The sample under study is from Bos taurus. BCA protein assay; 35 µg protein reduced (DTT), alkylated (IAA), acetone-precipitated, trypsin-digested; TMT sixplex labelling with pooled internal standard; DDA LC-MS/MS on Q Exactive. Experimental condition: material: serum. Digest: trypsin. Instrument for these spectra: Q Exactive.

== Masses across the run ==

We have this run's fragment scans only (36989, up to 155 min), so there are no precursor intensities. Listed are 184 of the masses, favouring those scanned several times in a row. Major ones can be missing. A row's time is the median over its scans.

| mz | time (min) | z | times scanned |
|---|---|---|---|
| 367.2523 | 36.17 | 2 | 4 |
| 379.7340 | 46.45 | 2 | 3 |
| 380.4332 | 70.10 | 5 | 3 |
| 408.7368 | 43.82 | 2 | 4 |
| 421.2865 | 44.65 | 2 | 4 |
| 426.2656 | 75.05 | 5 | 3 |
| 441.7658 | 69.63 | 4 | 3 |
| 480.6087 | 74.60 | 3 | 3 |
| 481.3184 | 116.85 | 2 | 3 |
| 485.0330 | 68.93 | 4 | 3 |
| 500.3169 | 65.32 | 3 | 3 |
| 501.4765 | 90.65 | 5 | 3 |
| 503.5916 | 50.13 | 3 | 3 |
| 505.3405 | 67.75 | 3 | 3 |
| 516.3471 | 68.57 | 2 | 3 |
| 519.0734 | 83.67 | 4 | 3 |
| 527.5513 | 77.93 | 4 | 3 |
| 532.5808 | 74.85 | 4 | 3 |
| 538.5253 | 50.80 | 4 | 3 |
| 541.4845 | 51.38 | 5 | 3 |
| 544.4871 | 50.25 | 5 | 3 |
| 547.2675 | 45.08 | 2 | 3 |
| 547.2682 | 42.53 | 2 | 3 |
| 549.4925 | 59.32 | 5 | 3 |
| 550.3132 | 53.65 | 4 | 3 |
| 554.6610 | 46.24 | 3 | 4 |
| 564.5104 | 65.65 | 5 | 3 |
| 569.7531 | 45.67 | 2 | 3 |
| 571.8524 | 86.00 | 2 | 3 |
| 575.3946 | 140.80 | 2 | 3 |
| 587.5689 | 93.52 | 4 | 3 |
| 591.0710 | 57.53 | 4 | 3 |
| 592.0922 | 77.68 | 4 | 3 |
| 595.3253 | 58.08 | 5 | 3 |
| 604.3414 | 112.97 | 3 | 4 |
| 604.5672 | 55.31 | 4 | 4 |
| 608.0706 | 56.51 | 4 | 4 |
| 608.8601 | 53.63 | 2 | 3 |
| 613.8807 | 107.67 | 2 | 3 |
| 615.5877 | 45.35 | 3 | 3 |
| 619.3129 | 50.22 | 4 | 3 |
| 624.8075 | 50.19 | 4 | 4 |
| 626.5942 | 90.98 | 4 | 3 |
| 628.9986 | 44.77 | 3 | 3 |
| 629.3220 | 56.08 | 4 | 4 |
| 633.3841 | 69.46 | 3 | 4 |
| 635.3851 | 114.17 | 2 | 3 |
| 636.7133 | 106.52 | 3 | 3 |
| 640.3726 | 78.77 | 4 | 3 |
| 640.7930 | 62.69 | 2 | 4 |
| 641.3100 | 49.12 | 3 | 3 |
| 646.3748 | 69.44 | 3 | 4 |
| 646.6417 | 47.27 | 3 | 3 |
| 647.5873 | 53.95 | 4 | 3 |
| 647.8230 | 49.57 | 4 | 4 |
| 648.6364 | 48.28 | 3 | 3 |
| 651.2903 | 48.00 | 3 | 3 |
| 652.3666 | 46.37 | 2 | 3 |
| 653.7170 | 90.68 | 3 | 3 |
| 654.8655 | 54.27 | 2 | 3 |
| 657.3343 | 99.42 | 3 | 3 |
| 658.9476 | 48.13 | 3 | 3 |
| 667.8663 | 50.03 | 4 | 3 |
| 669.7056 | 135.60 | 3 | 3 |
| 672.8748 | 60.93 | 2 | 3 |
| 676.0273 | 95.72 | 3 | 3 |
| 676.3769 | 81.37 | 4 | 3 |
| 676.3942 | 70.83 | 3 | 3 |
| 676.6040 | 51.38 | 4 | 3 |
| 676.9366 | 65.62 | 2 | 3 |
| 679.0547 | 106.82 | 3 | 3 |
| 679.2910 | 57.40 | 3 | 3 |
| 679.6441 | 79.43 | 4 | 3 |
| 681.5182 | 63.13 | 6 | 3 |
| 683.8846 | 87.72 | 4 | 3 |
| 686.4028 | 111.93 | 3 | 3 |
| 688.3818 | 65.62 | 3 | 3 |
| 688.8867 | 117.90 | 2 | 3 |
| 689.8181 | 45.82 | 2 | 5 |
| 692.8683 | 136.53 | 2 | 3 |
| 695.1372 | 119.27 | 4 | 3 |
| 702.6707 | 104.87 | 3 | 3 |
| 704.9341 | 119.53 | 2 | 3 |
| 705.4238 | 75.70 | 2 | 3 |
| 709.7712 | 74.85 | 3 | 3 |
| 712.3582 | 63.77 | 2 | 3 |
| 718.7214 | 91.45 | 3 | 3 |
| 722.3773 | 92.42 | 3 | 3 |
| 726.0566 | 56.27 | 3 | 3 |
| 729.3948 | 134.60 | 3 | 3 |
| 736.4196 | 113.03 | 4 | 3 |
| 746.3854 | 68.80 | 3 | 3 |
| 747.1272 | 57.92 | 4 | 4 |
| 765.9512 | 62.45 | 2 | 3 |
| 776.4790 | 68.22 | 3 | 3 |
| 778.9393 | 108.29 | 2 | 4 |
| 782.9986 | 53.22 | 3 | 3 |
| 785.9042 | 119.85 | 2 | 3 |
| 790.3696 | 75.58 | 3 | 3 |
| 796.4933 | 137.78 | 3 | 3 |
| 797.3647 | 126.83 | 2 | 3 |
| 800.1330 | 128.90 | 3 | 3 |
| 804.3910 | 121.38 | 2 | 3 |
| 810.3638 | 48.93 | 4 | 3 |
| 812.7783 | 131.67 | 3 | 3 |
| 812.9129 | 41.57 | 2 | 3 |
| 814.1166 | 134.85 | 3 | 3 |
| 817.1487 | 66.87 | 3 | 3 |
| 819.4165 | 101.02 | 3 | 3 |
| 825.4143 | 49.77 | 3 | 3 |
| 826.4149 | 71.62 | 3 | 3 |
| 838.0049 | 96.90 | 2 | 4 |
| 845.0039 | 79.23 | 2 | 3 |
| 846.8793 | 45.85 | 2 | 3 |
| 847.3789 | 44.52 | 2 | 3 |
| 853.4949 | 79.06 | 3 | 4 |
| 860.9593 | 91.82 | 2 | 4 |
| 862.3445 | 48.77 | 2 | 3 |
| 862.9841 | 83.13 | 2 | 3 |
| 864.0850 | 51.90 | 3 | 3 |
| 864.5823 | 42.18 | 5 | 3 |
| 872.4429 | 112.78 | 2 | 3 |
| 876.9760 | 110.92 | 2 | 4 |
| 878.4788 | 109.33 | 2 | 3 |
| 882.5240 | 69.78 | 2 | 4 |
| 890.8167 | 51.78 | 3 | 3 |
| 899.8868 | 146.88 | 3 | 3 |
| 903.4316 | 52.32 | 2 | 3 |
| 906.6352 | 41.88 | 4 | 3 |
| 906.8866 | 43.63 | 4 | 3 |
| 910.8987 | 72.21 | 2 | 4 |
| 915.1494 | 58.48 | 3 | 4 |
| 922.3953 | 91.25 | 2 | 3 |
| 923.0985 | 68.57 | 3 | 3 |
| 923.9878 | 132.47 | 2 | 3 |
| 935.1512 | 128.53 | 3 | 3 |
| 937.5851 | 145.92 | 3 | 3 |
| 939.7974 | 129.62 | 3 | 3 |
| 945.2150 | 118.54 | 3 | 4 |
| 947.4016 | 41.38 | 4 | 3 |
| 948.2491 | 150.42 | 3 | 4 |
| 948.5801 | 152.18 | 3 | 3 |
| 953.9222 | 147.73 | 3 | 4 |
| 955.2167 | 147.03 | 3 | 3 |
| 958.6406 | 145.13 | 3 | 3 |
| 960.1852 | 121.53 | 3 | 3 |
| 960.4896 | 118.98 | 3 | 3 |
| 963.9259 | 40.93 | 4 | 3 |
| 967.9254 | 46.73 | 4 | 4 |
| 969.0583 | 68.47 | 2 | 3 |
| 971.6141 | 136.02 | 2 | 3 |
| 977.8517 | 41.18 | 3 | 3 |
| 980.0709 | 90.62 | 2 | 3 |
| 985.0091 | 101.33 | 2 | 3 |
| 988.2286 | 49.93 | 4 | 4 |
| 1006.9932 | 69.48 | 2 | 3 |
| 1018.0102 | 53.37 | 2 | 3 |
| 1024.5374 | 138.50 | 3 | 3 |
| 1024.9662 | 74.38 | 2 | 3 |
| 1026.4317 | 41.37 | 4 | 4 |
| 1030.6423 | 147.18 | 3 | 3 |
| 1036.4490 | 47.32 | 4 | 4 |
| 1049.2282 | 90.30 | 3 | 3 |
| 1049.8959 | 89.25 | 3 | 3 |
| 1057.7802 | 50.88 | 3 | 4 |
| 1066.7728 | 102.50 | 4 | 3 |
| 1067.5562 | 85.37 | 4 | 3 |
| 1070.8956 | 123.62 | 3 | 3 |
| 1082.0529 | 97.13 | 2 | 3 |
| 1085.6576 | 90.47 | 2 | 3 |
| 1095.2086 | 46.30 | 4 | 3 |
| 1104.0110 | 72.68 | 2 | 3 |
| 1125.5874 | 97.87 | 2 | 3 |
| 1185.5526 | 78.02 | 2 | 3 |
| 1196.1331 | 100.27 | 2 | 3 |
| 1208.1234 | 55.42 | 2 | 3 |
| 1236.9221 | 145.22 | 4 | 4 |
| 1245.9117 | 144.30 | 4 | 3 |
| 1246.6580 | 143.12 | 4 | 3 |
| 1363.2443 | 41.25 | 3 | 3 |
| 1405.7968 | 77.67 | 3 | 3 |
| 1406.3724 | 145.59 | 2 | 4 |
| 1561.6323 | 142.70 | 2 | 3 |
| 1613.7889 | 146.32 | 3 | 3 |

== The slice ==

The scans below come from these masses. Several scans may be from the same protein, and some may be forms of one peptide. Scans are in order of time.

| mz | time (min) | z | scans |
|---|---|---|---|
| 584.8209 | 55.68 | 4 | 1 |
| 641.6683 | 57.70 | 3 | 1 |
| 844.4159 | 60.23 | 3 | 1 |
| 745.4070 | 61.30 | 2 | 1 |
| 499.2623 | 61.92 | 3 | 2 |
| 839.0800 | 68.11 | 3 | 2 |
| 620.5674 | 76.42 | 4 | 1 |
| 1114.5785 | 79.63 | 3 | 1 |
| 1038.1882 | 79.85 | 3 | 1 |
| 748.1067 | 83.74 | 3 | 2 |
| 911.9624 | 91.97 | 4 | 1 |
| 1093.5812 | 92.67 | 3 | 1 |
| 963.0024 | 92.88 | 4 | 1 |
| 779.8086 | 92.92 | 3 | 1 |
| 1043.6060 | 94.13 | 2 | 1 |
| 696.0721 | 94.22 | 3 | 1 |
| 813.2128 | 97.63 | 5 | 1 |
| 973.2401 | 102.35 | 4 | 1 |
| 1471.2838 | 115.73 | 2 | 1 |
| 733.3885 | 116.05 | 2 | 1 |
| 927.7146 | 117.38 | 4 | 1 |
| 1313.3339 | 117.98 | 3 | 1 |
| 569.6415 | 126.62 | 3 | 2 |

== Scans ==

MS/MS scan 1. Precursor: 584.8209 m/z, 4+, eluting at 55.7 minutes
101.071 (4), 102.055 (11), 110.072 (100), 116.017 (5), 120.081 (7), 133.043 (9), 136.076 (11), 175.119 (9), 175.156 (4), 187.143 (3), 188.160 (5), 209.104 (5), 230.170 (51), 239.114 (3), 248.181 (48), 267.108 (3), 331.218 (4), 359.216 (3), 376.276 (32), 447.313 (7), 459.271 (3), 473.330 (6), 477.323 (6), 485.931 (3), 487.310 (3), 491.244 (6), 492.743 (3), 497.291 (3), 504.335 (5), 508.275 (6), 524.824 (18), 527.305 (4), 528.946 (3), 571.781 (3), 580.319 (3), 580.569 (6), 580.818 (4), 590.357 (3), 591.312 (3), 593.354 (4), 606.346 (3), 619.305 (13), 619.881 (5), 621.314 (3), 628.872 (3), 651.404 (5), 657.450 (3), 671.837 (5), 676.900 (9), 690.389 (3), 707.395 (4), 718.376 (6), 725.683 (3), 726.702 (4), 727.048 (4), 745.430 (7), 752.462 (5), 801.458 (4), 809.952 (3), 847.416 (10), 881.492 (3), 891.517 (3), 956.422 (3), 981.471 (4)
Proposed peptide: (tmt)-TC(cam)QVEHNK(tmt)ETFQK(tmt), very strong, 99%
Annotated peaks:
- Q immonium, 101.071
- E immonium, 102.055
- H immonium, 110.072
- F immonium, 120.081
- C(cam) immonium, 133.043
- tag ion, 230.170
- EH-CO internal, 239.114
- EH internal, 267.108
- b1, 331.218
- y1, 376.276
- b8³⁺, 485.931
- y2-NH3, 487.310
- b2, 491.244
- b6²⁺, 492.743
- y8³⁺, 497.291
- y2, 504.335
- b9³⁺, 528.946
- precursor-H2O⁴⁺, 580.319
- precursor-NH3⁴⁺, 580.569
- precursor-NH3⁴⁺ 13C, 580.818
- a3, 591.312
- b3, 619.305
- y6²⁺, 619.881
- y3, 651.404
- y7²⁺, 676.900
- b4, 718.376
- y8²⁺, 745.430
- y9²⁺, 809.952
- b5, 847.416
- y5, 881.492

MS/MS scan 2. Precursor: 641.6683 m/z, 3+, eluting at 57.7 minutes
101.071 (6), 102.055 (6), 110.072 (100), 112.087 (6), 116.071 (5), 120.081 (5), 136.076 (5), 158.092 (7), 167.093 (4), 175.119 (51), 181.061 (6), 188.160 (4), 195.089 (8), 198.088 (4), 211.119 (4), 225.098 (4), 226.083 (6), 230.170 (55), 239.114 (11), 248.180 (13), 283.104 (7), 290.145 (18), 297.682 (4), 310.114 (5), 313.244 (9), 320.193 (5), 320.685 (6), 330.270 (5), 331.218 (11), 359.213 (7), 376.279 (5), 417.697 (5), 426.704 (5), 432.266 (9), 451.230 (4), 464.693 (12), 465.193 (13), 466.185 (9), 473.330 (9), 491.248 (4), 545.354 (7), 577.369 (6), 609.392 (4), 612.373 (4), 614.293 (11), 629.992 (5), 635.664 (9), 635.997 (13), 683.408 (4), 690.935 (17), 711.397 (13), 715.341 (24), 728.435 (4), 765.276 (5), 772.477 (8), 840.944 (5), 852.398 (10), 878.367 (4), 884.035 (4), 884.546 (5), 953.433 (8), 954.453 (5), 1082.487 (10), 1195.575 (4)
Proposed peptide: QNGK(tmt)ALETHTYFER, very strong, 99%
Annotated peaks:
- a1, 101.071
- E immonium, 102.055
- H immonium, 110.072
- R-NH3 immonium, 112.087
- F immonium, 120.081
- Y immonium, 136.076
- y1-NH3, 158.092
- y1, 175.119
- TH-CO internal, 211.119
- b2-H2O, 225.098
- b2-NH3, 226.083
- tag ion, 230.170
- TH internal, 239.114
- b3-NH3, 283.104
- b4-H2O²⁺, 320.193
- b4-NH3²⁺, 320.685
- y6-H2O²⁺, 417.697
- y6²⁺, 426.704
- y3, 451.230
- y4, 614.293
- precursor-H2O³⁺, 635.664
- precursor-NH3³⁺, 635.997
- b5-NH3, 711.397
- y5, 715.341
- y12²⁺, 840.944
- y6, 852.398
- y8, 1082.487
- y9, 1195.575

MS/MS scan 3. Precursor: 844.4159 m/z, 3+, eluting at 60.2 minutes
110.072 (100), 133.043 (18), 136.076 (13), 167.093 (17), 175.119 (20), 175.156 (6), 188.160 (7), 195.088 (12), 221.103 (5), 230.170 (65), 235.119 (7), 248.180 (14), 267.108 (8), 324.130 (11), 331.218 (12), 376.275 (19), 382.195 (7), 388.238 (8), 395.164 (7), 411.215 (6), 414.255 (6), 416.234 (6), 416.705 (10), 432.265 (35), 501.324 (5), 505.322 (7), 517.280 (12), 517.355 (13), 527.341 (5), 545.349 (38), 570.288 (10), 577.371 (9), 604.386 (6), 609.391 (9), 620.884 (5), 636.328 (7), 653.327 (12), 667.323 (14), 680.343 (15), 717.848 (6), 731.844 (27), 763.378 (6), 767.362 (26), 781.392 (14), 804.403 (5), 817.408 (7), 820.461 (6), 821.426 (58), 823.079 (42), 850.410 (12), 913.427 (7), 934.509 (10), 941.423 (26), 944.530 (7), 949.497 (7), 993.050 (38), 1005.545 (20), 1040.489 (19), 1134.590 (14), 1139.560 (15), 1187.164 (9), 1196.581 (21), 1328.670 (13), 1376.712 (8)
Proposed peptide: (tmt)-GETYTC(cam)VVGHEALPHM(ox)VTER, very strong, 98%
Annotated peaks:
- H immonium, 110.072
- C(cam) immonium, 133.043
- Y immonium, 136.076
- y1, 175.119
- tag ion, 230.170
- GHE internal, 324.130
- a2, 388.238
- GHEA internal, 395.164
- b2, 416.234
- b3, 517.280
- b10²⁺, 667.323
- b4, 680.343
- b11²⁺, 731.844
- b5-H2O, 763.378
- b12²⁺, 767.362
- b5, 781.392
- y7-CH4SO, 821.426
- precursor-CH4SO³⁺, 823.079
- a6, 913.427
- y8-CH4SO, 934.509
- b6, 941.423
- y9-CH4SO, 1005.545
- b7, 1040.489
- y10-CH4SO, 1134.590
- b8, 1139.560
- b9, 1196.581
- y12-CH4SO, 1328.670
Apparently also in the isolation window: (tmt)-TTIPPGK(tmt)PTTQESEVEK(tmt), charge 3, m/z 843.82; its peaks: y1 376.275, b2 432.265, y2 505.322, b3 545.349, y3 604.386, y5 820.461, y6 949.497, y10 1376.712

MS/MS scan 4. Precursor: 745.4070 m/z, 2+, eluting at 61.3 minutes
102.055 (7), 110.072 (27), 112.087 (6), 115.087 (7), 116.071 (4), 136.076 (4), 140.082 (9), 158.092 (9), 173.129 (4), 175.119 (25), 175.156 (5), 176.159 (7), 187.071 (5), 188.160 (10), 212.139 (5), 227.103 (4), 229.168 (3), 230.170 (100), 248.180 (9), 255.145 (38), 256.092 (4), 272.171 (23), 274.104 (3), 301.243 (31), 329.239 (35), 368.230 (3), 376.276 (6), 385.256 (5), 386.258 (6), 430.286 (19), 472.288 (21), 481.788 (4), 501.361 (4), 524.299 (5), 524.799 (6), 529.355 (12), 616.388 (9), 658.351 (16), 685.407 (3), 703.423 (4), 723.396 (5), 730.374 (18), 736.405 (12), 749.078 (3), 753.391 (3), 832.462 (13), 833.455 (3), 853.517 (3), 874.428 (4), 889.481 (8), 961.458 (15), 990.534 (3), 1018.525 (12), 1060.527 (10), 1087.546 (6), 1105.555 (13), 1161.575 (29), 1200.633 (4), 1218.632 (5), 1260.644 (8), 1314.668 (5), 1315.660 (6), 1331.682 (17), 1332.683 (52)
Proposed peptide: (tmt)-VTVSSEGESLPR, very strong, 99%
Annotated peaks:
- E immonium, 102.055
- R-NH3 immonium, 112.087
- y1-NH3, 158.092
- y1, 175.119
- EG internal, 187.071
- tag ion, 230.170
- y2-NH3, 255.145
- SEG-H2O internal, 256.092
- y2, 272.171
- SEG internal, 274.104
- a1, 301.243
- b1, 329.239
- y3-NH3, 368.230
- y3, 385.256
- b2, 430.286
- y4, 472.288
- a3, 501.361
- b3, 529.355
- b4, 616.388
- y6, 658.351
- b5-H2O, 685.407
- b5, 703.423
- precursor-H2O²⁺, 736.405
- b6, 832.462
- y8, 874.428
- b7, 889.481
- y9, 961.458
- a8, 990.534
- b8, 1018.525
- y10, 1060.527
- b9-H2O, 1087.546
- b9, 1105.555
- y11, 1161.575
- b10-H2O, 1200.633
- b10, 1218.632

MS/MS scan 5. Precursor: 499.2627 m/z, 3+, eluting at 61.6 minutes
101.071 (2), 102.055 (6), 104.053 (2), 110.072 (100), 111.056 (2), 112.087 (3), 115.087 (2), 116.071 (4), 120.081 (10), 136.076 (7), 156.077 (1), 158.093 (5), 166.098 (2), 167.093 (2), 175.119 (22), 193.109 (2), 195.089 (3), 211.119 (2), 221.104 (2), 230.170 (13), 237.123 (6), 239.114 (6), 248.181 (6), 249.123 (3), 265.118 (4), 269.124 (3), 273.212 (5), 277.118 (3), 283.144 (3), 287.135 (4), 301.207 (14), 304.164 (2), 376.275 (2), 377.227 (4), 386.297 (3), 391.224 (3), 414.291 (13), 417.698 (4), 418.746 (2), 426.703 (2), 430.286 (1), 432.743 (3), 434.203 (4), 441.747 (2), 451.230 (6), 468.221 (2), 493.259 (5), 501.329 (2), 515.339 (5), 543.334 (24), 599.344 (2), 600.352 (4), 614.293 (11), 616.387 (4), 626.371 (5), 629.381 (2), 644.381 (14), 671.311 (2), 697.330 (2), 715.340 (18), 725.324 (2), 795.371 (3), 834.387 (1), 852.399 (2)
Against scan 2, the neutral mass is about 427.22 Da lighter. Recurring here: scan 2's y1, y3, y4, y5, y6 and y6²⁺.
Proposed peptide: (tmt)-ALETHTYFER, very strong, 99%
Annotated peaks:
- E immonium, 102.055
- H immonium, 110.072
- R-NH3 immonium, 112.087
- F immonium, 120.081
- Y immonium, 136.076
- y1-NH3, 158.093
- y1, 175.119
- TH-CO internal, 211.119
- TH-H2O internal, 221.104
- tag ion, 230.170
- TY-CO internal, 237.123
- TH internal, 239.114
- FE-CO internal, 249.123
- TY internal, 265.118
- a1, 273.212
- FE internal, 277.118
- y2-NH3, 287.135
- b1, 301.207
- y2, 304.164
- a2, 386.297
- b5²⁺, 391.224
- b2, 414.291
- y6-H2O²⁺, 417.698
- y6²⁺, 426.703
- b6-H2O²⁺, 432.743
- y3-NH3, 434.203
- b6²⁺, 441.747
- y3, 451.230
- y7-H2O²⁺, 468.221
- precursor-H2O³⁺, 493.259
- a3, 515.339
- b3, 543.334
- y4, 614.293
- a4, 616.387
- b4-H2O, 626.371
- b4, 644.381
- y5-H2O, 697.330
- y5, 715.340
- y6-H2O, 834.387
- y6, 852.399

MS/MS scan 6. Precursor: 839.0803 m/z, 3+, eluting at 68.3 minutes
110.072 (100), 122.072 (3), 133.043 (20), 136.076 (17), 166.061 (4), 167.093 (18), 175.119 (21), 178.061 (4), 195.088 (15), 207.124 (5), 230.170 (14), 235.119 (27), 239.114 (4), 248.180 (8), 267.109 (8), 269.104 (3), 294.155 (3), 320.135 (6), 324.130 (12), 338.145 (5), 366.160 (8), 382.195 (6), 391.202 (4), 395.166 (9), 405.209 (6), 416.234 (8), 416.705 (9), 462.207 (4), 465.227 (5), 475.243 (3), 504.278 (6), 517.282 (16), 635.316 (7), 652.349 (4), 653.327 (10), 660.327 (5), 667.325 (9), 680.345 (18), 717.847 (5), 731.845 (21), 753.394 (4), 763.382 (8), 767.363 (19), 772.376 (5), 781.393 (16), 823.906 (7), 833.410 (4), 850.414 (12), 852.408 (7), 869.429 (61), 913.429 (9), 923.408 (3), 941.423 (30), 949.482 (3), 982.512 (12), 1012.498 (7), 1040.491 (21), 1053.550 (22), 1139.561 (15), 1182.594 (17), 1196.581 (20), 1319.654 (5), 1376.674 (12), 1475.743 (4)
Compared with scan 3, this peptide measures about 16.01 Da lighter. Recurring here: scan 3's b6, b7, b8, b9, b10²⁺, b11²⁺, b12²⁺ and y1.
Proposed peptide: (tmt)-GETYTC(cam)VVGHEALPHMVTER, very strong, 99%
Annotated peaks:
- H immonium, 110.072
- C(cam) immonium, 133.043
- Y immonium, 136.076
- GH-CO internal, 167.093
- y1, 175.119
- GH internal, 195.088
- PH-CO internal, 207.124
- tag ion, 230.170
- PH internal, 235.119
- HE-CO internal, 239.114
- HE internal, 267.109
- VGH internal, 294.155
- HEA-H2O internal, 320.135
- GHE internal, 324.130
- HEA internal, 338.145
- PHM internal, 366.160
- GHEA internal, 395.166
- y3, 405.209
- b2, 416.234
- PHMV internal, 465.227
- y4, 504.278
- b3, 517.282
- y5, 635.316
- a4, 652.349
- y11²⁺, 660.327
- b10²⁺, 667.325
- b4, 680.345
- b11²⁺, 731.845
- a5, 753.394
- b5-H2O, 763.382
- b12²⁺, 767.363
- y6, 772.376
- b5, 781.393
- b13²⁺, 823.906
- precursor-NH3³⁺, 833.410
- y7-NH3, 852.408
- y7, 869.429
- a6, 913.429
- b6-H2O, 923.408
- b6, 941.423
- y8, 982.512
- a7, 1012.498
- b7, 1040.491
- y9, 1053.550
- b8, 1139.561
- y10, 1182.594
- b9, 1196.581
- y11, 1319.654
- y12, 1376.674
- y13, 1475.743

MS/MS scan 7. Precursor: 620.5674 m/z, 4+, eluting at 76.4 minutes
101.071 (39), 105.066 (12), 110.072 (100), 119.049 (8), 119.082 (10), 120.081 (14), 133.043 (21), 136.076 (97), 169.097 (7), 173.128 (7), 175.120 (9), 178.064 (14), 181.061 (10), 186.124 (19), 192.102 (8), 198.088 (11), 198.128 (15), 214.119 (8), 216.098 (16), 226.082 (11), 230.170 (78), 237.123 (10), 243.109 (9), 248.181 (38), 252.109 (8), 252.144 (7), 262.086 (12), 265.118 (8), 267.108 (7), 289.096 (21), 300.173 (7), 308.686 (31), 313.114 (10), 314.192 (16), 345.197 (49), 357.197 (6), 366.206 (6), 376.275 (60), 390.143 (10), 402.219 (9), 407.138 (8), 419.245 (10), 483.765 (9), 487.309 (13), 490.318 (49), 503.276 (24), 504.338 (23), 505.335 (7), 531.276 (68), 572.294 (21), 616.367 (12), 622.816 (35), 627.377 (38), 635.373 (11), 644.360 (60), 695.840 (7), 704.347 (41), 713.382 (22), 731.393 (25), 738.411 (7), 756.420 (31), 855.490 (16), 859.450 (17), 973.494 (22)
Proposed peptide: (tmt)-DWLSQNVYTC(cam)QVEHNK(tmt), very strong, 99%
Annotated peaks:
- Q immonium, 101.071
- H immonium, 110.072
- C(cam) immonium, 133.043
- Y immonium, 136.076
- NV-CO internal, 186.124
- SQ-H2O internal, 198.088
- NV internal, 214.119
- SQ internal, 216.098
- tag ion, 230.170
- YT-CO internal, 237.123
- QN internal, 243.109
- HN internal, 252.109
- TC(cam) internal, 262.086
- YT internal, 265.118
- EH internal, 267.108
- C(cam)Q internal, 289.096
- WL internal, 300.173
- y3²⁺, 314.192
- b1, 345.197
- y1, 376.275
- TC(cam)Q internal, 390.143
- y5-H2O²⁺, 419.245
- y6-NH3²⁺, 483.765
- y2, 490.318
- b2, 531.276
- y7²⁺, 572.294
- a3, 616.367
- y8²⁺, 622.816
- y3, 627.377
- b3, 644.360
- y9-NH3²⁺, 695.840
- y9²⁺, 704.347
- b4-H2O, 713.382
- b4, 731.393
- y4-H2O, 738.411
- y4, 756.420
- y5, 855.490
- b5, 859.450
- b6, 973.494

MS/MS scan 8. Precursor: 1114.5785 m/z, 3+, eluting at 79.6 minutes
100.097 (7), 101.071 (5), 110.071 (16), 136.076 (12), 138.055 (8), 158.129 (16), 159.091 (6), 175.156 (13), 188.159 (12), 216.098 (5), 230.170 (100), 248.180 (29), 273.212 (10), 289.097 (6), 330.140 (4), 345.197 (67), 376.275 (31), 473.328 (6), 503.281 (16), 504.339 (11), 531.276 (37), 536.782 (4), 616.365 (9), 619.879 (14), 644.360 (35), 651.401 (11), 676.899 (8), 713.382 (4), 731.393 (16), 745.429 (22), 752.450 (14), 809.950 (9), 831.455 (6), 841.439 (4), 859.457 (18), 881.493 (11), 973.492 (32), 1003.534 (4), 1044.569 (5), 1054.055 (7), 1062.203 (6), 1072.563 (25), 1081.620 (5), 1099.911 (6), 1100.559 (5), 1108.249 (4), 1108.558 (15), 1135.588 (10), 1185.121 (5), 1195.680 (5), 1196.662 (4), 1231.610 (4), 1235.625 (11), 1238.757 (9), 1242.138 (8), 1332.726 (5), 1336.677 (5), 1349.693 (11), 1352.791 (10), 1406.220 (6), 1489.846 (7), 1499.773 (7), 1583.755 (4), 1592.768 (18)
Relative to scan 7, this peptide measures about 862.47 Da heavier. Recurring here: that scan's b1, b2, b3, b4, b5, b6 and y1. Moved by the same mass, divided by the ion's charge: that scan's y2 to 1352.791 (y7 here), y3 to 1489.846 (y8 here), y3²⁺ to 745.429 (y8²⁺ here), y7²⁺ to 1003.534 (y12²⁺ here), y8²⁺ to 1054.055 (y13²⁺ here).
Proposed peptide: (tmt)-DWLSQNVYTC(cam)QVEHNK(tmt)ETFQK(tmt), very strong, 99%
Annotated peaks:
- Q immonium, 101.071
- H immonium, 110.071
- Y immonium, 136.076
- W immonium, 159.091
- SQ internal, 216.098
- tag ion, 230.170
- C(cam)Q internal, 289.097
- SQN internal, 330.140
- b1, 345.197
- y1, 376.275
- a2, 503.281
- y2, 504.339
- b2, 531.276
- a3, 616.365
- y6²⁺, 619.879
- b3, 644.360
- y3, 651.401
- y7²⁺, 676.899
- b4-H2O, 713.382
- b4, 731.393
- y8²⁺, 745.429
- y4, 752.450
- y9²⁺, 809.950
- a5, 831.455
- b5-H2O, 841.439
- b5, 859.457
- y5, 881.493
- b6, 973.492
- y12²⁺, 1003.534
- a7, 1044.569
- y13²⁺, 1054.055
- b7, 1072.563
- y14²⁺, 1135.588
- y15²⁺, 1185.121
- b8, 1235.625
- y6, 1238.757
- y16²⁺, 1242.138
- b9, 1336.677
- y18²⁺, 1349.693
- y7, 1352.791
- y19²⁺, 1406.220
- y8, 1489.846

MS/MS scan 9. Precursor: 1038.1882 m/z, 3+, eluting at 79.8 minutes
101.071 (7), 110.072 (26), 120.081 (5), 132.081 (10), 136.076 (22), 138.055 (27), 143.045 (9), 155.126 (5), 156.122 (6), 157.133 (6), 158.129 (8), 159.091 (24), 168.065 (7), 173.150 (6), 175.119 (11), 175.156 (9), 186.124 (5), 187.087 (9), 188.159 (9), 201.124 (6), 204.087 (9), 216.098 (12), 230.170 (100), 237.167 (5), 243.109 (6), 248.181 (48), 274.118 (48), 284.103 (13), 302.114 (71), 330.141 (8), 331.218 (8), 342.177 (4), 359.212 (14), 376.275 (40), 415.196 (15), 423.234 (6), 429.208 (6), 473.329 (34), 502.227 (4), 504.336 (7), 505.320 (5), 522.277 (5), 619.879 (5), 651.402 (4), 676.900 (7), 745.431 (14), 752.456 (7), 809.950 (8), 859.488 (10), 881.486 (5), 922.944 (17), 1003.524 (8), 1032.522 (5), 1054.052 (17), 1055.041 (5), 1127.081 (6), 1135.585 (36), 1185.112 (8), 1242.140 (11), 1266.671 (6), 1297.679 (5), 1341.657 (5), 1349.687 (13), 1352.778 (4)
Relative to scan 8, the neutral mass is about 229.17 Da lighter. Shared peaks include that scan's y8²⁺, y9²⁺, y12²⁺, y13²⁺, y14²⁺, y15²⁺, y16²⁺ and y18²⁺. Moved by the same mass: scan 8's b2 to 302.114, b3 to 415.196, b4 to 502.227.
Proposed peptide: DWLSQNVYTC(cam)QVEHNK(tmt)ETFQK(tmt), very strong, 99%
Annotated peaks:
- Q immonium, 101.071
- H immonium, 110.072
- F immonium, 120.081
- Y immonium, 136.076
- W immonium, 159.091
- LS internal, 201.124
- SQ internal, 216.098
- tag ion, 230.170
- QN internal, 243.109
- a2, 274.118
- b2-H2O, 284.103
- b2, 302.114
- SQN internal, 330.141
- QNV internal, 342.177
- y1, 376.275
- b3, 415.196
- SQNV internal, 429.208
- b4, 502.227
- y2, 504.336
- y6²⁺, 619.879
- y3, 651.402
- y7²⁺, 676.900
- y8²⁺, 745.431
- y4, 752.456
- y9²⁺, 809.950
- y10²⁺, 859.488
- y5, 881.486
- y12²⁺, 1003.524
- precursor-NH3³⁺, 1032.522
- y13²⁺, 1054.052
- y14-NH3²⁺, 1127.081
- y14²⁺, 1135.585
- y15²⁺, 1185.112
- y16²⁺, 1242.140
- y18²⁺, 1349.687
- y7, 1352.778

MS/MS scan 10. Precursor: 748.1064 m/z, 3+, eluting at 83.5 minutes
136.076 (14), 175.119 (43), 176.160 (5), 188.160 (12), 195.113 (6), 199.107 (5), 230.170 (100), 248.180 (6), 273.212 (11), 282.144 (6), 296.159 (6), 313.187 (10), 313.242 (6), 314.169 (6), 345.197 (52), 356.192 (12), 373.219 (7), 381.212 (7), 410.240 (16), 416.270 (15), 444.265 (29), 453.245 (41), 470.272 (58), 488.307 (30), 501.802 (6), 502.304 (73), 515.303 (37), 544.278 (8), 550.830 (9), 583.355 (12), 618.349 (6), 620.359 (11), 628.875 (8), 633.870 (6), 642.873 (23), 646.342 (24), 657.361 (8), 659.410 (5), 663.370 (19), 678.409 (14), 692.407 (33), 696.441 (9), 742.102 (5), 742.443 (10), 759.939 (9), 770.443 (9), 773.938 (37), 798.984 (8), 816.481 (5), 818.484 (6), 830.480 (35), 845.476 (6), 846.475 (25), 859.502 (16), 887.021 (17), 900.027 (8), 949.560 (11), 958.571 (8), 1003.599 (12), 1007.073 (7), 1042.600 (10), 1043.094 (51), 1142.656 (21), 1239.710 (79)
Proposed peptide: (tmt)-DVAMK(tmt)PPSVYLLPPTR, very strong, 99%
Annotated peaks:
- Y immonium, 136.076
- y1, 175.119
- PP internal, 195.113
- PT internal, 199.107
- tag ion, 230.170
- PPS internal, 282.144
- PPT internal, 296.159
- b1, 345.197
- y3-NH3, 356.192
- y3, 373.219
- PPSV internal, 381.212
- a2, 416.270
- b2, 444.265
- y4-NH3, 453.245
- y4, 470.272
- b5²⁺, 502.304
- b3, 515.303
- PPSVY internal, 544.278
- b6²⁺, 550.830
- y5, 583.355
- a4, 618.349
- y11²⁺, 620.359
- b8-H2O²⁺, 633.870
- b8²⁺, 642.873
- b4, 646.342
- PPSVYL internal, 657.361
- VAMK(tmt) internal, 659.410
- b9²⁺, 692.407
- y6, 696.441
- precursor-H2O³⁺, 742.102
- precursor-H2O³⁺ 13C, 742.443
- b10²⁺, 773.938
- y12²⁺, 798.984
- b11²⁺, 830.480
- y7, 859.502
- b12²⁺, 887.021
- y14²⁺, 900.027
- y15²⁺, 949.560
- y8, 958.571
- b5, 1003.599
- y10, 1142.656
- y11, 1239.710

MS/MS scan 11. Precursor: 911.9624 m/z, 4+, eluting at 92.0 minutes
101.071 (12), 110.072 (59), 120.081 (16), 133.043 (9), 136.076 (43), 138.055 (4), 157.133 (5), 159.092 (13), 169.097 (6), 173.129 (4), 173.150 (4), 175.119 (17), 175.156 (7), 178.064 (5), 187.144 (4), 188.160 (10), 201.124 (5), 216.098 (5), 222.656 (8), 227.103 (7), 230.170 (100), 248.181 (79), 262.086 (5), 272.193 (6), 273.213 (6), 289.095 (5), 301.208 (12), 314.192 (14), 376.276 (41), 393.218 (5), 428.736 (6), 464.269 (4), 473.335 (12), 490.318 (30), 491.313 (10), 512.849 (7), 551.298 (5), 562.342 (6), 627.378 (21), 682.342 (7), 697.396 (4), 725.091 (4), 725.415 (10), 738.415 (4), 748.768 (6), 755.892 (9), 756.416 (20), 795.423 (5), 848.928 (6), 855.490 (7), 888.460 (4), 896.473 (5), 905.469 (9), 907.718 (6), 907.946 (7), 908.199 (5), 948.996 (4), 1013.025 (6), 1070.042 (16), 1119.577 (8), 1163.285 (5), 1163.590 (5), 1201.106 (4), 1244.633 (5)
Against scan 7, this peptide measures about 1165.58 Da heavier. Shared peaks include that scan's y1, y2, y3, y3²⁺, y4 and y5.
Proposed peptide: (tmt)-AYSMLTITERDWLSQNVYTC(cam)QVEHNK(tmt), very strong, 99%
Annotated peaks:
- Q immonium, 101.071
- H immonium, 110.072
- C(cam) immonium, 133.043
- Y immonium, 136.076
- W immonium, 159.092
- LS-CO internal, 173.129
- LS internal, 201.124
- SQ internal, 216.098
- tag ion, 230.170
- TC(cam) internal, 262.086
- a1, 273.213
- C(cam)Q internal, 289.095
- b1, 301.208
- y3²⁺, 314.192
- y1, 376.276
- b2, 464.269
- y2, 490.318
- b3, 551.298
- y3, 627.378
- b4, 682.342
- y4-H2O, 738.415
- b11²⁺, 755.892
- y4, 756.416
- b5, 795.423
- b12²⁺, 848.928
- y5, 855.490
- b6, 896.473
- b13²⁺, 905.469
- b14²⁺, 948.996
- b15²⁺, 1013.025
- b16²⁺, 1070.042
- b17²⁺, 1119.577
- b18²⁺, 1201.106
- y8, 1244.633

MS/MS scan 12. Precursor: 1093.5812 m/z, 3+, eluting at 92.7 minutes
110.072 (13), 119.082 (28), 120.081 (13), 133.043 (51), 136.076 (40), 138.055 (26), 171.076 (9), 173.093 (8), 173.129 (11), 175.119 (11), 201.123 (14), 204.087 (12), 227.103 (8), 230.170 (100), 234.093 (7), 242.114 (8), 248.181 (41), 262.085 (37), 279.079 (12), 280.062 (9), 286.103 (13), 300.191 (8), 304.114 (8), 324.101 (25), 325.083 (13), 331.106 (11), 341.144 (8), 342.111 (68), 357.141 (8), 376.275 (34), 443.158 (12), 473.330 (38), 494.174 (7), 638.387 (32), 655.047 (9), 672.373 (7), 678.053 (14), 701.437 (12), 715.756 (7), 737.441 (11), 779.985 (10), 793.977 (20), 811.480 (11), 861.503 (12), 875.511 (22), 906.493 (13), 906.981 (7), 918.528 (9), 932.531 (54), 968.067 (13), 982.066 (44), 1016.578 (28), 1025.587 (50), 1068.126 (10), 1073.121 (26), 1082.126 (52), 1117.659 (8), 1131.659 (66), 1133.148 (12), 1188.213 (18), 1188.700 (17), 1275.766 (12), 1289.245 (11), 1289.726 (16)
Proposed peptide: TVDK(tmt)STGK(tmt)PTLYNVSLVLSDTASTC(cam)Y, very strong, 99%
Annotated peaks:
- C(cam) immonium, 133.043
- Y immonium, 136.076
- TA internal, 173.093
- a2, 173.129
- b2, 201.123
- tag ion, 230.170
- TC(cam)-CO internal, 234.093
- TC(cam) internal, 262.085
- SDT-H2O internal, 286.103
- VSL internal, 300.191
- SDT internal, 304.114
- y2-H2O, 324.101
- y2, 342.111
- y3, 443.158
- b8²⁺, 638.387
- b10²⁺, 737.441
- b11²⁺, 793.977
- b12²⁺, 875.511
- b13²⁺, 932.531
- b14²⁺, 982.066
- b15-H2O²⁺, 1016.578
- b15²⁺, 1025.587
- b16-H2O²⁺, 1073.121
- b16²⁺, 1082.126
- b17²⁺, 1131.659
- b18²⁺, 1188.213
- b8, 1275.766
- b20²⁺, 1289.245

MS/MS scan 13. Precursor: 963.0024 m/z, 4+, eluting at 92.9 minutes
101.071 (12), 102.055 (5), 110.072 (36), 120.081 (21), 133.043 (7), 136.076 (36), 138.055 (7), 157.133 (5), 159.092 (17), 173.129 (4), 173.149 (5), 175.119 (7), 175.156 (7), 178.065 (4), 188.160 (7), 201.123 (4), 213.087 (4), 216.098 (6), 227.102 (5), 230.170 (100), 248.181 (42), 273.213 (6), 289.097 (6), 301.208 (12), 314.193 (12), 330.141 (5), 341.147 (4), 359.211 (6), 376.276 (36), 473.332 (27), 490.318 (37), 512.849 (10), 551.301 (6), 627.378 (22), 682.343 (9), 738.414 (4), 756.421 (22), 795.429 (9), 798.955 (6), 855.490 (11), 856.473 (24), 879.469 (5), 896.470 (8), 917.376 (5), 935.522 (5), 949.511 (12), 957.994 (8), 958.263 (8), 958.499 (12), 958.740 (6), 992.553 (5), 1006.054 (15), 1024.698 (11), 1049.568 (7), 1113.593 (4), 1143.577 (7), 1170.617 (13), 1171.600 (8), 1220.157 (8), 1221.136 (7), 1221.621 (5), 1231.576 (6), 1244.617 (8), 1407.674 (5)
Proposed peptide: (tmt)-AYSMLTITEK(tmt)DWLSQNVYTC(cam)QVEHNK(tmt) with an M+3 precursor, very strong, 99%
Annotated peaks:
- Q immonium, 101.071
- E immonium, 102.055
- H immonium, 110.072
- C(cam) immonium, 133.043
- Y immonium, 136.076
- W immonium, 159.092
- LS-CO internal, 173.129
- LS internal, 201.123
- SQ internal, 216.098
- tag ion, 230.170
- a1, 273.213
- C(cam)Q internal, 289.097
- b1, 301.208
- y3²⁺, 314.193
- SQN internal, 330.141
- y1, 376.276
- y2, 490.318
- b3, 551.301
- y3, 627.378
- b4, 682.343
- y4-H2O, 738.414
- y4, 756.421
- b5, 795.429
- b10²⁺, 798.955
- y5, 855.490
- b11²⁺, 856.473
- b6, 896.470
- b12²⁺, 949.511
- precursor-NH3⁴⁺, 957.994
- b13²⁺, 1006.054
- b14²⁺, 1049.568
- b15²⁺, 1113.593
- y7, 1143.577
- b16²⁺, 1170.617
- b17²⁺, 1220.157
- y8, 1244.617
- y9, 1407.674

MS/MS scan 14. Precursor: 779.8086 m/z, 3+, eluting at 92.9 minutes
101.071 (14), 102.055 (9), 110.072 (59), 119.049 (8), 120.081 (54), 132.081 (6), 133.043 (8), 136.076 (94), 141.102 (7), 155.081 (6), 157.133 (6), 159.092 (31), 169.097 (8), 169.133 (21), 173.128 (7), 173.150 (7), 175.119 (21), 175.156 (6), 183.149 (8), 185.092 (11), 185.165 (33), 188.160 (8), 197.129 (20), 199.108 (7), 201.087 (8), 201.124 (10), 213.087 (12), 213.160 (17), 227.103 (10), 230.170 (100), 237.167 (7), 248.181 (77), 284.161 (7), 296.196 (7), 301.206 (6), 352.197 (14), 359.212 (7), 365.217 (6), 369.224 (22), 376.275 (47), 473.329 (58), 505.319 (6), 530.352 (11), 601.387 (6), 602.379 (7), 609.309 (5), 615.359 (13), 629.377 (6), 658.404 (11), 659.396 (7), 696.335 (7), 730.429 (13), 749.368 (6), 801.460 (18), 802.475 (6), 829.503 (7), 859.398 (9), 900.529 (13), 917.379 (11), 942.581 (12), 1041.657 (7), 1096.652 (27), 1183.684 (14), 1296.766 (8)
Proposed peptide: VIATK(tmt)AEVLSPVVSVFVPPR, very strong, 99%
Annotated peaks:
- E immonium, 102.055
- F immonium, 120.081
- y1, 175.119
- a2, 185.165
- b2, 213.160
- tag ion, 230.170
- SPV internal, 284.161
- PVV internal, 296.196
- y3-NH3, 352.197
- y3, 369.224
- ATK(tmt) internal, 530.352
- ATK(tmt)A internal, 601.387
- y5, 615.359
- TK(tmt)AE internal, 659.396
- y7, 801.460
- y8, 900.529
- b7, 942.581
- b8, 1041.657
- y10, 1096.652
- y11, 1183.684
- y12, 1296.766

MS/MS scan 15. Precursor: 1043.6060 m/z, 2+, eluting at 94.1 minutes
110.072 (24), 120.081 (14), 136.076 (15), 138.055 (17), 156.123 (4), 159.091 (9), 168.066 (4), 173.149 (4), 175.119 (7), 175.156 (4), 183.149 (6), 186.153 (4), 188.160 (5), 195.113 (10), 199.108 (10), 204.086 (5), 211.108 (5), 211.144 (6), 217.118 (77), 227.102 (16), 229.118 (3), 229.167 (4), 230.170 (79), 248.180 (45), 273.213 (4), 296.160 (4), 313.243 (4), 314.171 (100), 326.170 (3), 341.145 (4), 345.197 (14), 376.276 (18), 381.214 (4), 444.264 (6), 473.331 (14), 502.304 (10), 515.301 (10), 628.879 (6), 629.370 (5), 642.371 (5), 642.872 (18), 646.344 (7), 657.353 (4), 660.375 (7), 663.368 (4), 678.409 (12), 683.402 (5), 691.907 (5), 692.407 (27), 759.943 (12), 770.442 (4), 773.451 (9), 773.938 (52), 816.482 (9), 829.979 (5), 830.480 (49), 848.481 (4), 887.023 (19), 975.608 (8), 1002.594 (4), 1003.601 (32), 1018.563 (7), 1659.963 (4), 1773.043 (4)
Compared with scan 10, the neutral mass is about 156.10 Da lighter. Shared peaks include scan 10's b3, b4, b5, b8²⁺, b9²⁺, b10²⁺, b11²⁺ and b12²⁺. Shifted by that mass: that scan's y3 to 217.118 (y2 here), y4 to 314.171 (y3 here).
Proposed peptide: (tmt)-DVAMK(tmt)PPSVYLLPPT, very strong, 99%
Annotated peaks:
- Y immonium, 136.076
- LP-CO internal, 183.149
- PP internal, 195.113
- y2-H2O, 199.108
- LP internal, 211.144
- y2, 217.118
- tag ion, 230.170
- y3-H2O, 296.160
- y3, 314.171
- b1, 345.197
- PPSV internal, 381.214
- b2, 444.264
- b3, 515.301
- b8²⁺, 642.872
- b4, 646.344
- b9-H2O²⁺, 683.402
- b9²⁺, 692.407
- b10²⁺, 773.938
- b11²⁺, 830.480
- b12²⁺, 887.023
- a5, 975.608
- b5, 1003.601
- b11, 1659.963
- b12, 1773.043

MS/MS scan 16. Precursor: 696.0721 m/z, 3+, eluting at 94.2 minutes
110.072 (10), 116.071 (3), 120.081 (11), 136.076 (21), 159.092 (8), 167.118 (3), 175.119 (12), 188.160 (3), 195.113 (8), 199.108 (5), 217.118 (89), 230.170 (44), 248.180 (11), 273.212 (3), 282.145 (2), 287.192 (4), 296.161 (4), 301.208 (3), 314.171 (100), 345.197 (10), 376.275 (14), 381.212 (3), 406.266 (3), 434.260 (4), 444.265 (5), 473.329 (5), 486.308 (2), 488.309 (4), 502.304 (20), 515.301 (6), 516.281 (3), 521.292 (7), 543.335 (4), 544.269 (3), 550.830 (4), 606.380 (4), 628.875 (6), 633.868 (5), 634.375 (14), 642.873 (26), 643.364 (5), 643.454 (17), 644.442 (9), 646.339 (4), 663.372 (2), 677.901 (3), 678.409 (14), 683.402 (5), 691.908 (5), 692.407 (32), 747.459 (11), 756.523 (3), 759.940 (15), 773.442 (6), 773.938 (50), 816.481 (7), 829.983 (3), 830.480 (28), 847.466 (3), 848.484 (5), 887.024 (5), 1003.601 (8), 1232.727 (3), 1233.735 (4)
The same neutral mass as scan 15, in a different charge state and at about the same time. The peaks in common include that scan's b5, b8²⁺, b9²⁺, b10²⁺, b11²⁺, b12²⁺, y2 and y3.
Proposed peptide: (tmt)-DVAMK(tmt)PPSVYLLPPT, very strong, 99%
Annotated peaks:
- Y immonium, 136.076
- PP-CO internal, 167.118
- PP internal, 195.113
- y2-H2O, 199.108
- y2, 217.118
- tag ion, 230.170
- PPS internal, 282.145
- y3-H2O, 296.161
- y3, 314.171
- b1, 345.197
- PPSV internal, 381.212
- b2, 444.265
- b5²⁺, 502.304
- b3, 515.301
- b6²⁺, 550.830
- b8-H2O²⁺, 633.868
- b8²⁺, 642.873
- b4, 646.339
- b9-H2O²⁺, 683.402
- b9²⁺, 692.407
- b10²⁺, 773.938
- b11²⁺, 830.480
- b12²⁺, 887.024
- b5, 1003.601

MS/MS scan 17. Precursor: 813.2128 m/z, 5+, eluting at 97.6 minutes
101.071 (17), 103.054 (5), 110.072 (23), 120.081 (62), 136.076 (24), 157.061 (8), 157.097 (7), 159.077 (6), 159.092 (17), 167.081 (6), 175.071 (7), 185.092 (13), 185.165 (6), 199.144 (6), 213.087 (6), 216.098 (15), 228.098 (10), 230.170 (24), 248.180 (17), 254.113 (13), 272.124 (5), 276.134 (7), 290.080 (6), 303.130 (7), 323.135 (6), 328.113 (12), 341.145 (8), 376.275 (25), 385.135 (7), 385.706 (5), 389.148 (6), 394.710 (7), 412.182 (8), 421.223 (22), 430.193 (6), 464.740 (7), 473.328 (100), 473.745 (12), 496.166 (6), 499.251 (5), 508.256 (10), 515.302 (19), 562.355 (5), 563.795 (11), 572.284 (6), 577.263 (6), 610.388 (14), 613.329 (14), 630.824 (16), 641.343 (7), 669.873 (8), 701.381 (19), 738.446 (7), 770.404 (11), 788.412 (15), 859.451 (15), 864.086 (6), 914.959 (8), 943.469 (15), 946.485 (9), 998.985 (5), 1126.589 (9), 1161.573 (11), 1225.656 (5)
Proposed peptide: (tmt)-DGLWSASSQVVLPSSSAFQGPDDYLVC(cam)EVQHPK(tmt), very strong, 99%
Annotated peaks:
- Q immonium, 101.071
- H immonium, 110.072
- F immonium, 120.081
- Y immonium, 136.076
- SS-H2O internal, 157.061
- PS-CO internal, 157.097
- SA internal, 159.077
- W immonium, 159.092
- PS-H2O internal, 167.081
- SS internal, 175.071
- PS internal, 185.092
- VV internal, 199.144
- PD internal, 213.087
- SQ internal, 216.098
- tag ion, 230.170
- PSS-H2O internal, 254.113
- PSS internal, 272.124
- FQ internal, 276.134
- C(cam)E internal, 290.080
- SSQ internal, 303.130
- PDD internal, 328.113
- y1, 376.275
- GPDD internal, 385.135
- VC(cam)E internal, 389.148
- PSSSA internal, 430.193
- y2, 473.328
- b3, 515.302
- y7²⁺, 563.795
- PSSSAF internal, 577.263
- y3, 610.388
- y8²⁺, 613.329
- y9²⁺, 669.873
- b4, 701.381
- y4, 738.446
- b5-H2O, 770.404
- b5, 788.412
- b6, 859.451
- y21³⁺, 864.086
- y13²⁺, 914.959
- y14²⁺, 943.469
- b7, 946.485
- y15-NH3²⁺, 998.985
- y7, 1126.589
- b9, 1161.573
- y8, 1225.656

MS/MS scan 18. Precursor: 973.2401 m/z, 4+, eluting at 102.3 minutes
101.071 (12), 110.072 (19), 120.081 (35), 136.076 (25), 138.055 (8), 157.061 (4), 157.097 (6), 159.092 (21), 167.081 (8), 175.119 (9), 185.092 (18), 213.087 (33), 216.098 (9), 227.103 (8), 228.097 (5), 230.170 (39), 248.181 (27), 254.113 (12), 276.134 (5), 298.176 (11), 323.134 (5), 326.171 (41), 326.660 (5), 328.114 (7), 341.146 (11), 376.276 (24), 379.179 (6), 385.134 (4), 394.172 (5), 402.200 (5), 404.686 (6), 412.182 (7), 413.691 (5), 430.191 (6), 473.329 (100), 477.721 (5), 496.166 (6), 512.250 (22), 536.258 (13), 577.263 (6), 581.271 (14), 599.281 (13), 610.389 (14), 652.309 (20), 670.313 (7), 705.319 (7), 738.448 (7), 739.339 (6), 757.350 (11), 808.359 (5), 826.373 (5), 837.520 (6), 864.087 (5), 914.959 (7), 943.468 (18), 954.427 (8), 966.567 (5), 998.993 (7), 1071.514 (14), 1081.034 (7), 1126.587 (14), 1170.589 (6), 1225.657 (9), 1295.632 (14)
Against scan 17, the neutral mass is about 172.10 Da lighter. The peaks in common include that scan's y2, y3, y4, y7, y8, y13²⁺, y14²⁺ and y21³⁺.
Proposed peptide: (tmt)-LWSASSQVVLPSSSAFQGPDDYLVC(cam)EVQHPK(tmt), strong, 90%
Annotated peaks:
- Q immonium, 101.071
- H immonium, 110.072
- F immonium, 120.081
- Y immonium, 136.076
- PS-CO internal, 157.097
- W immonium, 159.092
- PS-H2O internal, 167.081
- PS internal, 185.092
- PD internal, 213.087
- SQ internal, 216.098
- tag ion, 230.170
- FQ internal, 276.134
- LPS internal, 298.176
- PDD internal, 328.114
- y1, 376.276
- GPDD internal, 385.134
- SSQV internal, 402.200
- PSSSA internal, 430.191
- y2, 473.329
- YLVC(cam) internal, 536.258
- PSSSAF internal, 577.263
- y3, 610.389
- y4, 738.448
- y5, 837.520
- y21³⁺, 864.087
- y13²⁺, 914.959
- y14²⁺, 943.468
- y6, 966.567
- y15-NH3²⁺, 998.993
- y16²⁺, 1081.034
- y7, 1126.587
- y8, 1225.657
- y21²⁺, 1295.632

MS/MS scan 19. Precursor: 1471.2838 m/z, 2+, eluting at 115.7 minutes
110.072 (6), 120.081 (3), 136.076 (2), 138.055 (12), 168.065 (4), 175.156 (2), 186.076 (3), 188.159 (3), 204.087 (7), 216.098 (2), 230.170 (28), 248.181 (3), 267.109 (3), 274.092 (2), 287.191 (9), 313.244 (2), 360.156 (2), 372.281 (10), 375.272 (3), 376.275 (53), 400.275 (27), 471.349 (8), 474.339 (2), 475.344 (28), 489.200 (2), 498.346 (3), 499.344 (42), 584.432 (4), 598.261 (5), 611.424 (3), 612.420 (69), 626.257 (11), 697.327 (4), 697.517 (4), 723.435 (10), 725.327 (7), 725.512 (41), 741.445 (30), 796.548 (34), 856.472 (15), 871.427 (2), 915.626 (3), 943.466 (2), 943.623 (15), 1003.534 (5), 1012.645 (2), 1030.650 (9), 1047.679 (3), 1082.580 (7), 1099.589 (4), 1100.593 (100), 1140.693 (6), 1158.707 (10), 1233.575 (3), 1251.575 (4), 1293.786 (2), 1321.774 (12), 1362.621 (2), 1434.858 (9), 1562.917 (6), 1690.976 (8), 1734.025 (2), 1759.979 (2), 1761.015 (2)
Proposed peptide: no reliable match

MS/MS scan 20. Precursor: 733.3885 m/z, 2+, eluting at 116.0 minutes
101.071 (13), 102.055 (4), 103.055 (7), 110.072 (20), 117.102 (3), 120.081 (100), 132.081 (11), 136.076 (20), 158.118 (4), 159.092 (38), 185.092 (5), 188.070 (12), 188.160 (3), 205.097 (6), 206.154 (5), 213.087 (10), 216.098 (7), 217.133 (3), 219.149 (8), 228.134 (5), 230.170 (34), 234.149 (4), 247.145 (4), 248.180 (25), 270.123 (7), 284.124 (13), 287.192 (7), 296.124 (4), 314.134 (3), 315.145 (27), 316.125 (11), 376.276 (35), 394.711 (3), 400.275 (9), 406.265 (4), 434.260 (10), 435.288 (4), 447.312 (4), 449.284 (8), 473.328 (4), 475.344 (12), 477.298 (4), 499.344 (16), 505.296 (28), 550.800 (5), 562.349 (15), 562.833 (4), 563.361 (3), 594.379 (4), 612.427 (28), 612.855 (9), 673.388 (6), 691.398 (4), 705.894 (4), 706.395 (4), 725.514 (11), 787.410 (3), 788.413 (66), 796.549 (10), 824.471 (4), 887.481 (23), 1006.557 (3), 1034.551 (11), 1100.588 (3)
Proposed peptide: (tmt)-GFAPADVFVQW, very strong, 99%
Annotated peaks:
- Q immonium, 101.071
- F immonium, 120.081
- W immonium, 159.092
- y1, 205.097
- VF-CO internal, 219.149
- VQ internal, 228.134
- tag ion, 230.170
- VF internal, 247.145
- PAD internal, 284.124
- b1, 287.192
- y2-H2O, 315.145
- y2-NH3, 316.125
- a2, 406.265
- b2, 434.260
- a3, 477.298
- b3, 505.296
- b5, 673.388
- b6, 788.413
- b7, 887.481
- a8, 1006.557
- b8, 1034.551

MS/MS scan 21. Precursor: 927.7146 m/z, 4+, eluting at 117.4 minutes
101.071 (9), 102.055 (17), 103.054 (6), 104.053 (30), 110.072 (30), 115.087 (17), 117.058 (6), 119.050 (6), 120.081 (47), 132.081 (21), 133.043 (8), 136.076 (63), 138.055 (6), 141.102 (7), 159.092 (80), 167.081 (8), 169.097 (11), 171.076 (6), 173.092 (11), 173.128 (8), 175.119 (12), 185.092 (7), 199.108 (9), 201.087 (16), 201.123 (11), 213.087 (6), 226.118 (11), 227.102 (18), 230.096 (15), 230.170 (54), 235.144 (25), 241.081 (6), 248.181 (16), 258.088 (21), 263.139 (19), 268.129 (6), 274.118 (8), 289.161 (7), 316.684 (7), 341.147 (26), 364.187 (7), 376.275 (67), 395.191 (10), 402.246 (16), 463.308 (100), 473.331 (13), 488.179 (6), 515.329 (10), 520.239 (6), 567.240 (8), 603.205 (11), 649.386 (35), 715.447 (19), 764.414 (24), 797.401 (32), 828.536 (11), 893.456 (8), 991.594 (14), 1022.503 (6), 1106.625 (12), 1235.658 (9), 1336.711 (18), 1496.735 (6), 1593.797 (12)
Proposed peptide: YVTSSPAPEPQDPSVYFVHSILTVAEEDWSK(tmt), strong, 90%
Annotated peaks:
- Q immonium, 101.071
- E immonium, 102.055
- H immonium, 110.072
- F immonium, 120.081
- Y immonium, 136.076
- PA-CO internal, 141.102
- W immonium, 159.092
- SP-H2O internal, 167.081
- PA internal, 169.097
- AE-CO internal, 173.092
- VT-CO internal, 173.128
- SP internal, 185.092
- PE-CO internal, 199.108
- AE internal, 201.087
- VT internal, 201.123
- DP internal, 213.087
- PQ internal, 226.118
- PE internal, 227.102
- tag ion, 230.170
- a2, 235.144
- b2, 263.139
- WS internal, 274.118
- y3-NH3²⁺, 316.684
- PQD internal, 341.147
- b3, 364.187
- y1, 376.275
- PAPE internal, 395.191
- y2, 463.308
- b5-H2O, 520.239
- PEPQD internal, 567.240
- y3, 649.386
- y4, 764.414
- y5, 893.456
- y6, 1022.503

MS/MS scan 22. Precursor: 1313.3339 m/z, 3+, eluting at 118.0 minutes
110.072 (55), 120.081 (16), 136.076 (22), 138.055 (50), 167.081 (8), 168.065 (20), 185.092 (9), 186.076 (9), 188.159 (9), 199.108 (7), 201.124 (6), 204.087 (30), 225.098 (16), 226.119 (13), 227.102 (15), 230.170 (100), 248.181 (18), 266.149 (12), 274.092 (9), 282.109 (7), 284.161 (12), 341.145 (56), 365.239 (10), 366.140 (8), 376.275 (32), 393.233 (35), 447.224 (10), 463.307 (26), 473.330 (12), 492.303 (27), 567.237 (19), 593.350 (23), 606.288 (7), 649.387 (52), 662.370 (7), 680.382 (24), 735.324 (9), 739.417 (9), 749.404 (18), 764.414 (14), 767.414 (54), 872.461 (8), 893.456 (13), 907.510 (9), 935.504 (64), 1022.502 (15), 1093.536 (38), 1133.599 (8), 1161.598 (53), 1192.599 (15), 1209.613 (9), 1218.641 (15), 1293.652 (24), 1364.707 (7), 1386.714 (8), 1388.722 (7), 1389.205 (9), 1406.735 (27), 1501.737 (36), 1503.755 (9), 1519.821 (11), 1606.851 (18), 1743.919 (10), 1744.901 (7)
Proposed peptide: (tmt)-YVTSSPAPEPQDPSVYFVHSILTVAEEDWSK(tmt) with an M+1 precursor, strong, 90%
Annotated peaks:
- H immonium, 110.072
- F immonium, 120.081
- Y immonium, 136.076
- SP-H2O internal, 167.081
- SP internal, 185.092
- PE-CO internal, 199.108
- VT internal, 201.124
- HS internal, 225.098
- PQ internal, 226.119
- PE internal, 227.102
- tag ion, 230.170
- PAP internal, 266.149
- PSV internal, 284.161
- PQD internal, 341.145
- a1, 365.239
- y1, 376.275
- b1, 393.233
- PSVY internal, 447.224
- y2, 463.307
- b2, 492.303
- PEPQD internal, 567.237
- b3, 593.350
- y3, 649.387
- b4-H2O, 662.370
- b4, 680.382
- a5, 739.417
- b5-H2O, 749.404
- y4, 764.414
- b5, 767.414
- y13²⁺, 872.461
- y5, 893.456
- a7, 907.510
- b7, 935.504
- y6, 1022.502
- y7, 1093.536
- a9, 1133.599
- b9, 1161.598
- y8, 1192.599
- y19²⁺, 1218.641
- y9, 1293.652
- b11, 1386.714
- y10, 1406.735
- b12, 1501.737
- y11, 1519.821
- y12, 1606.851
- y13, 1743.919

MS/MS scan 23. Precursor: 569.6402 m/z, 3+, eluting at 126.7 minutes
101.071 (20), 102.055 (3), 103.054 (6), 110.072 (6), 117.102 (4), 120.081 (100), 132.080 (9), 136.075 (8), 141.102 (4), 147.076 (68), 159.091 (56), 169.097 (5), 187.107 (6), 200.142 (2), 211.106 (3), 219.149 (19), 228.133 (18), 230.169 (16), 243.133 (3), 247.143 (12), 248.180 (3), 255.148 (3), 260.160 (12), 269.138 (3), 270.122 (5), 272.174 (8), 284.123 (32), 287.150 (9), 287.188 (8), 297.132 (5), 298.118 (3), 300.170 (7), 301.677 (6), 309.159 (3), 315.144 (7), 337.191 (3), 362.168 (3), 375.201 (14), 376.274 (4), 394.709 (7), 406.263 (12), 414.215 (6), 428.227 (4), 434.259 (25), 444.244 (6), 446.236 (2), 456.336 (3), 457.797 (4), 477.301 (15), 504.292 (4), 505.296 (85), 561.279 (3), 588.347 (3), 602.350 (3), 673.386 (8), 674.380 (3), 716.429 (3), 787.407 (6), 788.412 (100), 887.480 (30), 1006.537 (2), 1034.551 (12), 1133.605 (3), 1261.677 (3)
Relative to scan 20, this peptide measures about 241.14 Da heavier. Recurring here: scan 20's b1, b2, b3, b5, b6, b7 and b8. Moved by the same mass: that scan's y1 to 446.236 (y3 here).
Proposed peptide: (tmt)-GFAPADVFVQWLQ, very strong, 99%
Annotated peaks:
- Q immonium, 101.071
- F immonium, 120.081
- AP-CO internal, 141.102
- y1, 147.076
- W immonium, 159.091
- AP internal, 169.097
- VF-CO internal, 219.149
- VQ internal, 228.133
- tag ion, 230.169
- y2-NH3, 243.133
- VF internal, 247.143
- y2, 260.160
- WL-CO internal, 272.174
- PAD internal, 284.123
- QW-CO internal, 287.150
- b1, 287.188
- WL internal, 300.170
- QW internal, 315.144
- DVF internal, 362.168
- FVQ internal, 375.201
- a2, 406.263
- VQW internal, 414.215
- y3-H2O, 428.227
- b2, 434.259
- y3, 446.236
- a3, 477.301
- b3, 505.296
- FVQW internal, 561.279
- b4, 602.350
- b5, 673.386
- b6, 788.412
- b7, 887.480
- b8, 1034.551
- b10, 1261.677

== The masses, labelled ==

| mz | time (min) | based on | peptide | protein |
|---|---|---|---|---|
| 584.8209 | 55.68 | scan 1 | (tmt)-TC(cam)QVEHNK(tmt)ETFQK(tmt) | Ig mu chain C region (A0A3Q1M032) |
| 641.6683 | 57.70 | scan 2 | QNGK(tmt)ALETHTYFER | Ig mu chain C region (A0A3Q1M032) |
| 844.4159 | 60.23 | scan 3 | (tmt)-GETYTC(cam)VVGHEALPHM(ox)VTER | Ig mu chain C region (A0A3Q1M032) |
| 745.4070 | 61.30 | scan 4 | (tmt)-VTVSSEGESLPR | a variant or close relative of Ig mu chain C region (A0A3Q1M032) |
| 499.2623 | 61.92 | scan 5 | (tmt)-ALETHTYFER | Ig mu chain C region (A0A3Q1M032) |
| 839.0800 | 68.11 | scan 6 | (tmt)-GETYTC(cam)VVGHEALPHMVTER | Ig mu chain C region (A0A3Q1M032) |
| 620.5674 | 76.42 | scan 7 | (tmt)-DWLSQNVYTC(cam)QVEHNK(tmt) | Ig mu chain C region (A0A3Q1M032) |
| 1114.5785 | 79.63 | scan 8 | (tmt)-DWLSQNVYTC(cam)QVEHNK(tmt)ETFQK(tmt) | Ig mu chain C region (A0A3Q1M032) |
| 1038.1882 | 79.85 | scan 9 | DWLSQNVYTC(cam)QVEHNK(tmt)ETFQK(tmt) | Ig mu chain C region (A0A3Q1M032) |
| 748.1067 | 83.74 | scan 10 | (tmt)-DVAMK(tmt)PPSVYLLPPTR | Ig mu chain C region (A0A3Q1M032) |
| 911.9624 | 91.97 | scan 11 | (tmt)-AYSMLTITERDWLSQNVYTC(cam)QVEHNK(tmt) | Ig mu chain C region (A0A3Q1M032) |
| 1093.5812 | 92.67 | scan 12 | TVDK(tmt)STGK(tmt)PTLYNVSLVLSDTASTC(cam)Y | Ig mu chain C region (A0A3Q1M032) |
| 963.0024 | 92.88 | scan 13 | (tmt)-AYSMLTITEK(tmt)DWLSQNVYTC(cam)QVEHNK(tmt) with an M+3 precursor | a variant or close relative of Ig mu chain C region (A0A3Q1M032) |
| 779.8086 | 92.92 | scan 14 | VIATK(tmt)AEVLSPVVSVFVPPR | a variant or close relative of Ig mu chain C region (A0A3Q1M032) |
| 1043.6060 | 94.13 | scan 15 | (tmt)-DVAMK(tmt)PPSVYLLPPT | Ig mu chain C region (A0A3Q1M032) |
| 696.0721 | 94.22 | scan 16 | (tmt)-DVAMK(tmt)PPSVYLLPPT | Ig mu chain C region (A0A3Q1M032) |
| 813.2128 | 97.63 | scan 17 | (tmt)-DGLWSASSQVVLPSSSAFQGPDDYLVC(cam)EVQHPK(tmt) | Ig mu chain C region (A0A3Q1M032) |
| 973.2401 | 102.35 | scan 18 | (tmt)-LWSASSQVVLPSSSAFQGPDDYLVC(cam)EVQHPK(tmt) | Ig mu chain C region (A0A3Q1M032) |
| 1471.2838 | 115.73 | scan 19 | unknown | - |
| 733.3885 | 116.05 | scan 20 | (tmt)-GFAPADVFVQW | Ig mu chain C region (A0A3Q1M032) |
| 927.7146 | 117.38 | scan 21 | YVTSSPAPEPQDPSVYFVHSILTVAEEDWSK(tmt) | Ig mu chain C region (A0A3Q1M032) |
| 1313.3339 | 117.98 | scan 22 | (tmt)-YVTSSPAPEPQDPSVYFVHSILTVAEEDWSK(tmt) with an M+1 precursor | Ig mu chain C region (A0A3Q1M032) |
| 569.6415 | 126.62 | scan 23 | (tmt)-GFAPADVFVQWLQ | Ig mu chain C region (A0A3Q1M032) |

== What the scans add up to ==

- Scans 1, 2, 3, 4, 5, 6, 7, 8, 9, 10, 11, 12, 13, 14, 15, 16, 17, 18, 20, 21, 22 and 23: 18 peptides of Ig mu chain C region (A0A3Q1M032) or of its close relatives.